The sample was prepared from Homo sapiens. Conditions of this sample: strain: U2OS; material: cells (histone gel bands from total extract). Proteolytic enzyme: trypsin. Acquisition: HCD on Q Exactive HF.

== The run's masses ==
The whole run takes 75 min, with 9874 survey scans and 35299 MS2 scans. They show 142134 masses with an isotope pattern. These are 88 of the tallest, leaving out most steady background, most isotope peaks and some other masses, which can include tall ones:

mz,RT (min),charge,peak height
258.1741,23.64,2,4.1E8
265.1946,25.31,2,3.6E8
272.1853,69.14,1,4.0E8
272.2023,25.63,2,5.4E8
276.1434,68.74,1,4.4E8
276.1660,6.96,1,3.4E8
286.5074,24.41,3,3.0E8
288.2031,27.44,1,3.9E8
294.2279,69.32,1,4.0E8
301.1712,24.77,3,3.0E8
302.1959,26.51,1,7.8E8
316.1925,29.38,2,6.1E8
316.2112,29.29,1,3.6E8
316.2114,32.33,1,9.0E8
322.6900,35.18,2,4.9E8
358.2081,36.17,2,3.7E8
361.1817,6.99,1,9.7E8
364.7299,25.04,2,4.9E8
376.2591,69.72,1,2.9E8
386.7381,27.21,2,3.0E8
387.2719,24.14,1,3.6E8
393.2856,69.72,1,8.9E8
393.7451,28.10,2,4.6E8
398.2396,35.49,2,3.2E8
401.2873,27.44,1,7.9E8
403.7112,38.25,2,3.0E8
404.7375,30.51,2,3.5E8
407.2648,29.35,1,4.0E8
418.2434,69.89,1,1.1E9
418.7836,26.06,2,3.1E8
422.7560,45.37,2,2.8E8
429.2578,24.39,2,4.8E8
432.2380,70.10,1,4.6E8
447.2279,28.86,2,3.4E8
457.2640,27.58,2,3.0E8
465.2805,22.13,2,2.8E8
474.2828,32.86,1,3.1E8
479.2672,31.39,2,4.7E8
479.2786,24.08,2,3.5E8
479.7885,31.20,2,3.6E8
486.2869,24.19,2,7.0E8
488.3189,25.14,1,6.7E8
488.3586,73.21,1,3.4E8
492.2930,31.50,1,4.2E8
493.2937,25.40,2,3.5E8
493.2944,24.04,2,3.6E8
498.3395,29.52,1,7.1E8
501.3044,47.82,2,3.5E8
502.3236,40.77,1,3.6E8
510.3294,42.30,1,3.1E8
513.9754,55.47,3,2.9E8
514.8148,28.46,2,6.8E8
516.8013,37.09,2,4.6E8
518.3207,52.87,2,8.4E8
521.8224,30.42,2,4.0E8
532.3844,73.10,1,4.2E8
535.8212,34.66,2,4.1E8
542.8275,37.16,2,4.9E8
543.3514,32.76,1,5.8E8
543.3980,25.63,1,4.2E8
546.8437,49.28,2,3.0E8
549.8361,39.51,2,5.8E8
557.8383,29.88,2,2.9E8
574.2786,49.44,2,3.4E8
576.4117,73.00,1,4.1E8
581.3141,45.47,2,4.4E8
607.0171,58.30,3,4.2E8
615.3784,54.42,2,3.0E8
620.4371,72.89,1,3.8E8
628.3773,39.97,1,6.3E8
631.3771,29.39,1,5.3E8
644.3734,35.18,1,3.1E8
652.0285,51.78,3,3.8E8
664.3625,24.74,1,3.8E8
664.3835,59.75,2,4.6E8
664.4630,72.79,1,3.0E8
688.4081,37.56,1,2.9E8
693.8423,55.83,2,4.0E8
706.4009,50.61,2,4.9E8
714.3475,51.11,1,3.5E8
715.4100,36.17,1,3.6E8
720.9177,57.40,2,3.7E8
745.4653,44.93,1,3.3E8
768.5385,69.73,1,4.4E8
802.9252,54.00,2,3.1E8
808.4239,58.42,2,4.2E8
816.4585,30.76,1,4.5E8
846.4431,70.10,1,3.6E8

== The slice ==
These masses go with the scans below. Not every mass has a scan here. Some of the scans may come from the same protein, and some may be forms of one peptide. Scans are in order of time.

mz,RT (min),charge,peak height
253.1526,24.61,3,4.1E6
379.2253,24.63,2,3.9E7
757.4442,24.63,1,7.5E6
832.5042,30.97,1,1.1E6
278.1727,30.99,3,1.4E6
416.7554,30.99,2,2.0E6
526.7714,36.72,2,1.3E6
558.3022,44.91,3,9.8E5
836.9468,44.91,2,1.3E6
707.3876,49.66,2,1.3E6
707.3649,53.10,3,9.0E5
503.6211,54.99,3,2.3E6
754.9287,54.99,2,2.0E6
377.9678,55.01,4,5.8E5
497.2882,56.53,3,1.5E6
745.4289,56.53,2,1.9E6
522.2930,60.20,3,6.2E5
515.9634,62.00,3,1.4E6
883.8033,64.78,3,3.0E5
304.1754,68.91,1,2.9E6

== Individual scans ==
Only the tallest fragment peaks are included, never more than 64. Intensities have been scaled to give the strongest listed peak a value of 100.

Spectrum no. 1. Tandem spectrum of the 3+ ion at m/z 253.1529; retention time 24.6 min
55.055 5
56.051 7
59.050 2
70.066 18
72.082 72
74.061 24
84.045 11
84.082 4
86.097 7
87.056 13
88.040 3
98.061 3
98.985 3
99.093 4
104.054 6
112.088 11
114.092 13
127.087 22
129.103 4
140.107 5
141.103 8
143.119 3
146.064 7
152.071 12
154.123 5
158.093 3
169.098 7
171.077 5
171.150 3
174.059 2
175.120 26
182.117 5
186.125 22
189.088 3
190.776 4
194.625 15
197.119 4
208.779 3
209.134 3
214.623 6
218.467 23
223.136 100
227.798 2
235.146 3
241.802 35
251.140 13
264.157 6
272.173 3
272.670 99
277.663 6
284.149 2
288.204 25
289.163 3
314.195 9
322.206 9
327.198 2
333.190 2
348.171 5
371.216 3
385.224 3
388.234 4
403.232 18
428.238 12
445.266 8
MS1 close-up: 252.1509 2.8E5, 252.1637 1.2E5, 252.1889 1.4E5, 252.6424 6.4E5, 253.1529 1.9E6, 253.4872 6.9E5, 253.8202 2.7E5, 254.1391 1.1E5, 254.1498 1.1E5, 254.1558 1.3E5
Likeliest peptide: NVVGGRR
ID confidence: 0.99
Identified fragments: 175.120 [y1]; 194.625 [y3++]; 445.266 [y4]; 223.136 [y4++]; 272.670 [y5++]; 182.117 [y5+++]; 322.206 [y6++]; 158.093 [y1-NH3]; 314.195 [y2-NH3]; 371.216 [y3-NH3]; 428.238 [y4-NH3]; 214.623 [y4-NH3++]; 264.157 [y5-NH3++]; 87.056 [a1]; 186.125 [a2]; 72.082 [immonium V]; 112.088 [immonium R-NH3]

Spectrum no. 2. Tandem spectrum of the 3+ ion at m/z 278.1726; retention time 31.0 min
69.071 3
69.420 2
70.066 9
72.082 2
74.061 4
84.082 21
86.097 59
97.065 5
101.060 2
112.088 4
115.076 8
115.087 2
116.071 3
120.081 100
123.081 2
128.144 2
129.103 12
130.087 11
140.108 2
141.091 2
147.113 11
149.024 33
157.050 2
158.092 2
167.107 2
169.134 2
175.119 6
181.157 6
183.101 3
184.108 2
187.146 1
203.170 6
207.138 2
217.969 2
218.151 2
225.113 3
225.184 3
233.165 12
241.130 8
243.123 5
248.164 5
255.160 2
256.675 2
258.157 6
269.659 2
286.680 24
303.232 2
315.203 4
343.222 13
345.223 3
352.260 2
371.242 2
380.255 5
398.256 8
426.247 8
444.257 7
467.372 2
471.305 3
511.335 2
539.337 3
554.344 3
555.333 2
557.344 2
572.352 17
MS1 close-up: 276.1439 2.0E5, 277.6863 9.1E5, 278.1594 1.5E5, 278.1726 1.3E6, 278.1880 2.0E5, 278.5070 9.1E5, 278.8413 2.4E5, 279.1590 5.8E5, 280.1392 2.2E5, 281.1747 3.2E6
Likeliest peptide: FITRPAK
ID confidence: 0.99
Identified fragments: 147.113 [y1]; 74.061 [y1++]; 218.151 [y2]; 315.203 [y3]; 471.305 [y4]; 572.352 [y5]; 286.680 [y5++]; 343.222 [y6++]; 129.103 [y1-H2O]; 130.087 [y1-NH3]; 554.344 [y5-H2O]; 233.165 [a2]; 258.157 [int TR]; 371.242 [int ITR]; 426.247 [int TRPA]; 70.066 [immonium P]; 84.082 [immonium K-NH3]; 86.097 [immonium L/I]; 112.088 [immonium R-NH3]; 120.081 [immonium F]

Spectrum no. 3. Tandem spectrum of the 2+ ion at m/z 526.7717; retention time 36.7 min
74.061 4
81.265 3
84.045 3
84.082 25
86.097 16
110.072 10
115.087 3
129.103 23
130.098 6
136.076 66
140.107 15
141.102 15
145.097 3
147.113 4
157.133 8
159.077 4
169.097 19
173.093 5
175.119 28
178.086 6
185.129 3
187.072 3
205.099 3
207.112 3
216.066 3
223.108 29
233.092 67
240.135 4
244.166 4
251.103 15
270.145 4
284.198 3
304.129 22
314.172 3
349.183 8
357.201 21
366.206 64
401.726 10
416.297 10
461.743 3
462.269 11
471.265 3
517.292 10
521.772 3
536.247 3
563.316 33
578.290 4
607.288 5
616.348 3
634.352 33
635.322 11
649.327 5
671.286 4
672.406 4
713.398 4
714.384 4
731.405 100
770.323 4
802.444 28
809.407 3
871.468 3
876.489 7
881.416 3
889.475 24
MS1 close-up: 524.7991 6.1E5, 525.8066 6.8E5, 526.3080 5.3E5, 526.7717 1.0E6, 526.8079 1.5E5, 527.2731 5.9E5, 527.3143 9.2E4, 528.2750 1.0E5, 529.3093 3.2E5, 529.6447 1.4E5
Likeliest peptide: YSAPATLSSR
ID confidence: 0.99
Identified fragments: 175.119 [y1]; 349.183 [y3]; 462.269 [y4]; 563.316 [y5]; 634.352 [y6]; 731.405 [y7]; 366.206 [y7++]; 802.444 [y8]; 401.726 [y8++]; 889.475 [y9]; 251.103 [b2]; 616.348 [y6-H2O]; 713.398 [y7-H2O]; 714.384 [y7-NH3]; 357.201 [y7-H2O++]; 871.468 [y9-H2O]; 233.092 [b2-H2O]; 304.129 [b3-H2O]; 223.108 [a2]; 141.102 [int AP-CO]; 145.097 [int AT-CO]; 159.077 [int SA]; 169.097 [int AP]; 173.093 [int AT]; 240.135 [int APA]; 270.145 [int PAT]; 74.061 [immonium T]; 86.097 [immonium L/I]; 136.076 [immonium Y]

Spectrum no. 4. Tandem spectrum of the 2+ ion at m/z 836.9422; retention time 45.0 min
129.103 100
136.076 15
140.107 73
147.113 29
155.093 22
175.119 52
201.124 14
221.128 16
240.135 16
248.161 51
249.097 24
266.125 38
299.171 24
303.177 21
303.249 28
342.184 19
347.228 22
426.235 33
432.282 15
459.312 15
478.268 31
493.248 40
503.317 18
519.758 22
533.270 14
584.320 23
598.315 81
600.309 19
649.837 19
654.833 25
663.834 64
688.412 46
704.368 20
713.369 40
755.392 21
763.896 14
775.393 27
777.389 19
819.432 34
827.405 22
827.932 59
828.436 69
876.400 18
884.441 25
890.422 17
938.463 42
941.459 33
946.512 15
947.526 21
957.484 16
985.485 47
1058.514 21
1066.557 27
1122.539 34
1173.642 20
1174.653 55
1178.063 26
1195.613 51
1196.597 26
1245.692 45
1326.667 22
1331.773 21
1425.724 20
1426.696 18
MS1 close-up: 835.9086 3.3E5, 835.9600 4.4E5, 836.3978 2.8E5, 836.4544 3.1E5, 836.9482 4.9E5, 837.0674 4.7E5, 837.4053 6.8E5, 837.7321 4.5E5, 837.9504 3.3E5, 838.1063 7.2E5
Likeliest peptide: ITGGRDFHTPIMVTK
ID confidence: 0.99
Identified fragments: 147.113 [y1]; 248.161 [y2]; 347.228 [y3]; 478.268 [y4]; 688.412 [y6]; 600.309 [b6]; 884.441 [b8]; 985.485 [b9]; 493.248 [b9++]; 1195.613 [b11]; 598.315 [b11++]; 1326.667 [b12]; 663.834 [b12++]; 1425.724 [b13]; 713.369 [b13++]; 763.896 [b14++]; 129.103 [y1-H2O]; 533.270 [b10-NH3++]; 654.833 [b12-H2O++]; 704.368 [b13-H2O++]; 755.392 [b14-NH3++]; 827.932 [prec-H2O++]; 828.436 [prec-NH3++]; 201.124 [int VT]; 342.184 [int PIM]

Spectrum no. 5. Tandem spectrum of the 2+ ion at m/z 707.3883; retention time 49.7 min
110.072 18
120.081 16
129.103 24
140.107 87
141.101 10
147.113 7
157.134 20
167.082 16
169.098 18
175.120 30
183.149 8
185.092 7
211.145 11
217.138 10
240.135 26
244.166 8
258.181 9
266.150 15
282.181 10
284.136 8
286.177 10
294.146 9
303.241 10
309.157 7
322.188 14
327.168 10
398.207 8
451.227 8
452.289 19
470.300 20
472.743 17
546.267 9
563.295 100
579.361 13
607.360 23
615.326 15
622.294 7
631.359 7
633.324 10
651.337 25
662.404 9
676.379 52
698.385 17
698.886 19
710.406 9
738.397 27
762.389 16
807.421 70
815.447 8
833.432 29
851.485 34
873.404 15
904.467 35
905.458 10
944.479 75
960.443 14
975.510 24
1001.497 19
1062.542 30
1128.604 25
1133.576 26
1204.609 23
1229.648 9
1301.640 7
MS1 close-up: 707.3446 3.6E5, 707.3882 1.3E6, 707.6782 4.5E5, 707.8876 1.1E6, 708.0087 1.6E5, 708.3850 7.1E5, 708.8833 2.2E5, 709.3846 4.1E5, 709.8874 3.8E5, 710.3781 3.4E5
Likeliest peptide: K[+56.0262]TK[+56.0262]HMLPSGFR
ID confidence: 0.55
Other candidates: [+56.0262]-KTK[+56.0262]HMLPSGFR (prob. 0.30)
Identified fragments (best match): 175.120 [y1]; 322.188 [y2]; 563.295 [y5]; 676.379 [y6]; 807.421 [y7]; 944.479 [y8]; 472.743 [y8++]; 1128.604 [y9]; 1229.648 [y10]; 615.326 [y10++]; 286.177 [b2]; 470.300 [b3]; 607.360 [b4]; 738.397 [b5]; 851.485 [b6]; 546.267 [y5-NH3]; 452.289 [b3-H2O]; 157.134 [a1]; 258.181 [a2]; 579.361 [a4]; 710.406 [a5]; 698.385 [prec-H2O++]; 167.082 [int PS-H2O]; 183.149 [int LP-CO]; 185.092 [int PS]; 211.145 [int LP]; 110.072 [immonium H]; 120.081 [immonium F]; 698.886 [prec-H2O++ isotope]

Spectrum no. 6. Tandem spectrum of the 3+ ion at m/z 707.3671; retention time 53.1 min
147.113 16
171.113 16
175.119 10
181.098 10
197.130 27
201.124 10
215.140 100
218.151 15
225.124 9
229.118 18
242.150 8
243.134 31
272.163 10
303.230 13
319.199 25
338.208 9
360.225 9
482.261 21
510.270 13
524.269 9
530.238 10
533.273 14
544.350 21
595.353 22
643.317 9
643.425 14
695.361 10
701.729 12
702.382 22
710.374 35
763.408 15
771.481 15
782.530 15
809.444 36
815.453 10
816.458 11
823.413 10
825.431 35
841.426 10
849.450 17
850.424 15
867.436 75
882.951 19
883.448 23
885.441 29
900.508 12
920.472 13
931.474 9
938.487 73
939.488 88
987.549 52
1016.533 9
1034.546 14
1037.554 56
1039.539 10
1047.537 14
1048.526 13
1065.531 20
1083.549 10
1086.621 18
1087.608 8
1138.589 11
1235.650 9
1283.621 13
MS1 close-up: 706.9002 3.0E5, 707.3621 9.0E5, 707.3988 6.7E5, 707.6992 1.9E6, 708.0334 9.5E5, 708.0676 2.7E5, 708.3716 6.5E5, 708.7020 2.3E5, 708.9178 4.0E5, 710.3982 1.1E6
Likeliest peptide: EILDSRGNPTVEVDLYTAK
ID confidence: 0.99
Identified fragments: 147.113 [y1]; 218.151 [y2]; 319.199 [y3]; 482.261 [y4]; 595.353 [y5]; 710.374 [y6]; 809.444 [y7]; 938.487 [y8]; 1037.554 [y9]; 1138.589 [y10]; 1235.650 [y11]; 825.431 [y15++]; 882.951 [y16++]; 939.488 [y17++]; 243.134 [b2]; 885.441 [b8]; 1083.549 [b10]; 201.124 [y2-NH3]; 920.472 [y8-H2O]; 510.270 [y9-H2O++]; 225.124 [b2-H2O]; 338.208 [b3-H2O]; 867.436 [b8-H2O]; 1065.531 [b10-H2O]; 533.273 [b10-H2O++]; 215.140 [a2]; 229.118 [int LD]; 883.448 [y16++ isotope]

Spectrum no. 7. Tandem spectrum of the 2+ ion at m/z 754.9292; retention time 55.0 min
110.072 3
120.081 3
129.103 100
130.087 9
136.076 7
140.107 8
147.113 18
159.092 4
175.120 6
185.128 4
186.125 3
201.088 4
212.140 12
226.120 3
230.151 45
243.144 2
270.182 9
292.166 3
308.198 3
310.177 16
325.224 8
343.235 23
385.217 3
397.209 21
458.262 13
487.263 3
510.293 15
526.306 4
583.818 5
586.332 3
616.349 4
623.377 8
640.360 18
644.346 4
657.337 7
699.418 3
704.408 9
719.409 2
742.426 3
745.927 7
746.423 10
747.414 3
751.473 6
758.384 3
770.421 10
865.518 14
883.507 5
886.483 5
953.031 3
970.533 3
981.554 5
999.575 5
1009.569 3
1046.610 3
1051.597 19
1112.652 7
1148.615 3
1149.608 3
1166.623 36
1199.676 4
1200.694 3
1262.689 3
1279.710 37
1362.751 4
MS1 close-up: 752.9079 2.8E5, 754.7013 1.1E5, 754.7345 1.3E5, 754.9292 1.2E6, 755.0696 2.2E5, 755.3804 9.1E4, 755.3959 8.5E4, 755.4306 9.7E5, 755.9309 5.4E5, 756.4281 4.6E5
Likeliest peptide: TKIDWNKILSYK
ID confidence: 0.99
Identified fragments: 147.113 [y1]; 310.177 [y2]; 397.209 [y3]; 510.293 [y4]; 623.377 [y5]; 751.473 [y6]; 865.518 [y7]; 1051.597 [y8]; 526.306 [y8++]; 1166.623 [y9]; 583.818 [y9++]; 1279.710 [y10]; 640.360 [y10++]; 704.408 [y11++]; 230.151 [b2]; 343.235 [b3]; 458.262 [b4]; 644.346 [b5]; 758.384 [b6]; 886.483 [b7]; 999.575 [b8]; 1112.652 [b9]; 1199.676 [b10]; 1362.751 [b11]; 129.103 [y1-H2O]; 130.087 [y1-NH3]; 292.166 [y2-H2O]; 1148.615 [y9-H2O]; 1149.608 [y9-NH3]; 1262.689 [y10-NH3]; 212.140 [b2-H2O]; 325.224 [b3-H2O]; 981.554 [b8-H2O]; 616.349 [a5]; 745.927 [prec-H2O++]; 746.423 [prec-NH3++]; 243.144 [int NK]; 136.076 [immonium Y]; 159.092 [immonium W]

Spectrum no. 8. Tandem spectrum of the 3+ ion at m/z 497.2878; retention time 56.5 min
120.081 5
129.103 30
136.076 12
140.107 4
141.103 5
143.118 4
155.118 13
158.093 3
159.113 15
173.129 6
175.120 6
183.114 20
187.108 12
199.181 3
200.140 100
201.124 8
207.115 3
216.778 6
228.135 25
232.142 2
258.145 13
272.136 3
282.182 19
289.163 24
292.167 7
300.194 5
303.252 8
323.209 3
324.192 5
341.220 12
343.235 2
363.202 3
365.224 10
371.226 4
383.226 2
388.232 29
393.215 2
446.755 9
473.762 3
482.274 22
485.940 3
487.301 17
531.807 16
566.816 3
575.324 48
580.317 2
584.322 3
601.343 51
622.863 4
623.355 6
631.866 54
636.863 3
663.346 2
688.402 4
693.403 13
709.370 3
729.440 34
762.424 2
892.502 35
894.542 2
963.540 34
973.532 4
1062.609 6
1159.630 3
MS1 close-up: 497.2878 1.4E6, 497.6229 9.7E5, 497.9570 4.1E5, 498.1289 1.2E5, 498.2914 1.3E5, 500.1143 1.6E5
Likeliest peptide: NLLSVAYKNVVGGR
ID confidence: 0.99
Identified fragments: 175.120 [y1]; 232.142 [y2]; 289.163 [y3]; 388.232 [y4]; 487.301 [y5]; 601.343 [y6]; 729.440 [y7]; 365.224 [y7++]; 892.502 [y8]; 446.755 [y8++]; 963.540 [y9]; 482.274 [y9++]; 1062.609 [y10]; 531.807 [y10++]; 575.324 [y11++]; 631.866 [y12++]; 688.402 [y13++]; 228.135 [b2]; 341.220 [b3]; 158.093 [y1-NH3]; 272.136 [y3-NH3]; 584.322 [y6-NH3]; 473.762 [y9-NH3++]; 566.816 [y11-NH3++]; 622.863 [y12-H2O++]; 623.355 [y12-NH3++]; 323.209 [b3-H2O]; 324.192 [b3-NH3]; 200.140 [a2]; 159.113 [int SV-CO]; 173.129 [int LS-CO]; 183.114 [int LS-H2O]; 187.108 [int SV]; 201.124 [int LS]; 258.145 [int SVA]; 282.182 [int LSV-H2O]; 292.167 [int YK]; 300.194 [int LSV]; 363.202 [int AYK]; 136.076 [immonium Y]

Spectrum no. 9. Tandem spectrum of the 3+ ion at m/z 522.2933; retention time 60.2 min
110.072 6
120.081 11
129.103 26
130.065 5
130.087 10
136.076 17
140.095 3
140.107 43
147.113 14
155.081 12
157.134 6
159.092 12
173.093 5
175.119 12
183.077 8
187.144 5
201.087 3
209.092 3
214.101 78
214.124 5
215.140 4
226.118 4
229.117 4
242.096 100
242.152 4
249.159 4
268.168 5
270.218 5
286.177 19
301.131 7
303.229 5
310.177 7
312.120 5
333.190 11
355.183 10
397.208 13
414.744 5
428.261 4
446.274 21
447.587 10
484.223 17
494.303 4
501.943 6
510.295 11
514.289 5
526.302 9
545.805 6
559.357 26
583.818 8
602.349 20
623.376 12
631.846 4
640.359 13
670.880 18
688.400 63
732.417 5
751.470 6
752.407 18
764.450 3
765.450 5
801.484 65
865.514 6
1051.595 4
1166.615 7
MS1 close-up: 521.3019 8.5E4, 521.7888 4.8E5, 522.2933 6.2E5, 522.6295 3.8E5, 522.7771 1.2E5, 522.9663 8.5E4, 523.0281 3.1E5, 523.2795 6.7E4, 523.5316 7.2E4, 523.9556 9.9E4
Relative to scan 7, the neutral mass is about 56.01 Da heavier. Shared peaks include that scan's y5, y6, y7, y8, y8++, y9, y9++ and y10++. Shifted by that mass, divided by the ion's charge: that scan's y11++ to 732.417.
Likeliest peptide: TK[+56.0262]IDWNKILSYK
ID confidence: 0.90
Identified fragments: 147.113 [y1]; 310.177 [y2]; 397.208 [y3]; 510.295 [y4]; 623.376 [y5]; 751.470 [y6]; 865.514 [y7]; 1051.595 [y8]; 526.302 [y8++]; 1166.615 [y9]; 583.818 [y9++]; 640.359 [y10++]; 732.417 [y11++]; 286.177 [b2]; 514.289 [b4]; 129.103 [y1-H2O]; 130.087 [y1-NH3]; 631.846 [y10-NH3++]; 268.168 [b2-H2O]; 136.076 [immonium Y]; 159.092 [immonium W]

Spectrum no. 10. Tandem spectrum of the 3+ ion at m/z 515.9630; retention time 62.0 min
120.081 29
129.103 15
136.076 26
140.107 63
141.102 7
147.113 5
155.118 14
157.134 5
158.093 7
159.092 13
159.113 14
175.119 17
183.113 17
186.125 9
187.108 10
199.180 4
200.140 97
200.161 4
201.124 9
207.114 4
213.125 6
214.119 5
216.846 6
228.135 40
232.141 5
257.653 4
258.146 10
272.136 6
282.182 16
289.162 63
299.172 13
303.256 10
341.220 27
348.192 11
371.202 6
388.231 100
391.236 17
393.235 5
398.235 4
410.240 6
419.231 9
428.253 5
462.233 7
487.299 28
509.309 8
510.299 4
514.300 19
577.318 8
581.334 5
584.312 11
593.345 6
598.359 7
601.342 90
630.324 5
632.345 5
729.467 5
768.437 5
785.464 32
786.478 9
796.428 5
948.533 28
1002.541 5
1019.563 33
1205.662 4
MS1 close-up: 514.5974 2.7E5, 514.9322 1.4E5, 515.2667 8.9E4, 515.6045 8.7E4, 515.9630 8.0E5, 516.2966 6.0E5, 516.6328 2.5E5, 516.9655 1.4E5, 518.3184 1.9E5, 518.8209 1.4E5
Against scan 8, the neutral mass is about 56.03 Da heavier. The peaks in common include that scan's b2, b3, y1, y2, y3, y4, y5 and y6. Moved by the same mass, divided by the ion's charge: scan 8's y7 to 785.464, y7++ to 393.235, y8 to 948.533, y9 to 1019.563.
Likeliest peptide: NLLSVAYK[+56.0262]NVVGGR
ID confidence: 0.90
Identified fragments: 175.119 [y1]; 232.141 [y2]; 289.162 [y3]; 388.231 [y4]; 487.299 [y5]; 601.342 [y6]; 785.464 [y7]; 393.235 [y7++]; 948.533 [y8]; 1019.563 [y9]; 1205.662 [y11]; 228.135 [b2]; 341.220 [b3]; 428.253 [b4]; 598.359 [b6]; 158.093 [y1-NH3]; 272.136 [y3-NH3]; 371.202 [y4-NH3]; 584.312 [y6-NH3]; 768.437 [y7-NH3]; 1002.541 [y9-NH3]; 410.240 [b4-H2O]; 509.309 [b5-H2O]; 581.334 [b6-NH3]; 200.140 [a2]; 159.113 [int SV-CO]; 183.113 [int LS-H2O]; 186.125 [int NV-CO]; 187.108 [int SV]; 201.124 [int LS]; 214.119 [int NV]; 258.146 [int SVA]; 299.172 [int K[+56.0262]N]; 348.192 [int YK[+56.0262]]; 419.231 [int AYK[+56.0262]]; 462.233 [int YK[+56.0262]N]; 136.076 [immonium Y]

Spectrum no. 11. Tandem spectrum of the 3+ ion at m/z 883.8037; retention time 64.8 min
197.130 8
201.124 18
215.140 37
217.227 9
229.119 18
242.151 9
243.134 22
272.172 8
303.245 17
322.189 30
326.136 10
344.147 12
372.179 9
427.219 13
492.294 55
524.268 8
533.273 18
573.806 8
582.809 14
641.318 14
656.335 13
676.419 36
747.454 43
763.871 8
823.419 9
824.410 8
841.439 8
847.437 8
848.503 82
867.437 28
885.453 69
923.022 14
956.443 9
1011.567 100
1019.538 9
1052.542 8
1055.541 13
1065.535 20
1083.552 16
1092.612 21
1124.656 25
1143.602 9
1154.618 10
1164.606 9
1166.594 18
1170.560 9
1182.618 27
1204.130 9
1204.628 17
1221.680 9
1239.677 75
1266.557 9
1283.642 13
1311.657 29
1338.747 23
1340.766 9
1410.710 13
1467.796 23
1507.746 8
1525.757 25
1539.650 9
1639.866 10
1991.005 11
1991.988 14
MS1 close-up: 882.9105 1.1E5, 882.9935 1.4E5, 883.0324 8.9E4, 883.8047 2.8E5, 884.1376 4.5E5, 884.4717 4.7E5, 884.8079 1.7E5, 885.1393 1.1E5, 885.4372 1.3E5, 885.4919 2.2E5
Against scan 6, the neutral mass is about 529.31 Da heavier. Shared peaks include that scan's b2, b8 and b10. Shifted by that mass: that scan's y1 to 676.419 (y5 here), y2 to 747.454 (y6 here), y3 to 848.503 (y7 here), y4 to 1011.567 (y8 here), y5 to 1124.656 (y9 here).
Likeliest peptide: EILDSRGNPTVEVDLYTAK[+56.0262]GLFR
ID confidence: 0.90
Identified fragments: 322.189 [y2]; 492.294 [y4]; 676.419 [y5]; 747.454 [y6]; 848.503 [y7]; 1011.567 [y8]; 1124.656 [y9]; 1239.677 [y10]; 1338.747 [y11]; 1467.796 [y12]; 1204.130 [y21++]; 243.134 [b2]; 885.453 [b8]; 1083.552 [b10]; 1182.618 [b11]; 1311.657 [b12]; 656.335 [b12++]; 1525.757 [b14]; 1164.606 [b21++]; 1221.680 [y10-H2O]; 867.437 [b8-H2O]; 1065.535 [b10-H2O]; 533.273 [b10-H2O++]; 582.809 [b11-H2O++]; 1507.746 [b14-H2O]; 215.140 [a2]; 1154.618 [a11]; 201.124 [int TV]; 229.119 [int LD]; 242.151 [int K[+56.0262]G]; 326.136 [int EVD-H2O]; 344.147 [int EVD]; 427.219 [int PTVE]; 641.318 [int PTVEVD]; 1204.628 [y21++ isotope]

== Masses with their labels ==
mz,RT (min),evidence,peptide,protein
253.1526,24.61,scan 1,NVVGGRR,YWHAQ
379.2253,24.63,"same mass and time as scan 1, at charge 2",NVVGGRR,YWHAQ
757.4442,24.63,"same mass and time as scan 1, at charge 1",NVVGGRR,YWHAQ
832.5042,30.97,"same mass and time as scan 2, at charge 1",FITRPAK,WDR18
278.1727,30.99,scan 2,FITRPAK,WDR18
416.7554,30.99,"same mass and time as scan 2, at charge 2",FITRPAK,WDR18
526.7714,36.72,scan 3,YSAPATLSSR,PDLIM2
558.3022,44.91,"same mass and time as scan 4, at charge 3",ITGGRDFHTPIMVTK,PDLIM2
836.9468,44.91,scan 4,ITGGRDFHTPIMVTK,PDLIM2
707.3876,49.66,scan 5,K[+56.0262]TK[+56.0262]HMLPSGFR (site uncertain),RPL32
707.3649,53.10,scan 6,EILDSRGNPTVEVDLYTAK,ENO2
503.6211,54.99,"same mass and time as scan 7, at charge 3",TKIDWNKILSYK,CAPZA1 (or a close relative)
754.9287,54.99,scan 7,TKIDWNKILSYK,CAPZA1 (or a close relative)
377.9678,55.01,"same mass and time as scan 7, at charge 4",TKIDWNKILSYK,CAPZA1 (or a close relative)
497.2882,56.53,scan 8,NLLSVAYKNVVGGR,YWHAQ
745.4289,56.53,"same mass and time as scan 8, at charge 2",NLLSVAYKNVVGGR,YWHAQ
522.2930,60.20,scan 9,TK[+56.0262]IDWNKILSYK,CAPZA1 (or a close relative)
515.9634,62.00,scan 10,NLLSVAYK[+56.0262]NVVGGR,YWHAQ
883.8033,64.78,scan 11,EILDSRGNPTVEVDLYTAK[+56.0262]GLFR,ENO2
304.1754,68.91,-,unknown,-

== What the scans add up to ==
- Scans 1, 8 and 10: 2 peptides of 14-3-3 protein theta (YWHAQ, P27348). These scans cover residues 42-56 of its 245 residues.
- Scans 3 and 4: 2 peptides of PDZ and LIM domain protein 2 (PDLIM2, Q96JY6). These scans cover residues 17-31 and 342-351 of its 352 residues.
- Scans 6 and 11: 2 peptides of Gamma-enolase (ENO2, P09104). These scans cover residues 10-32 of its 434 residues.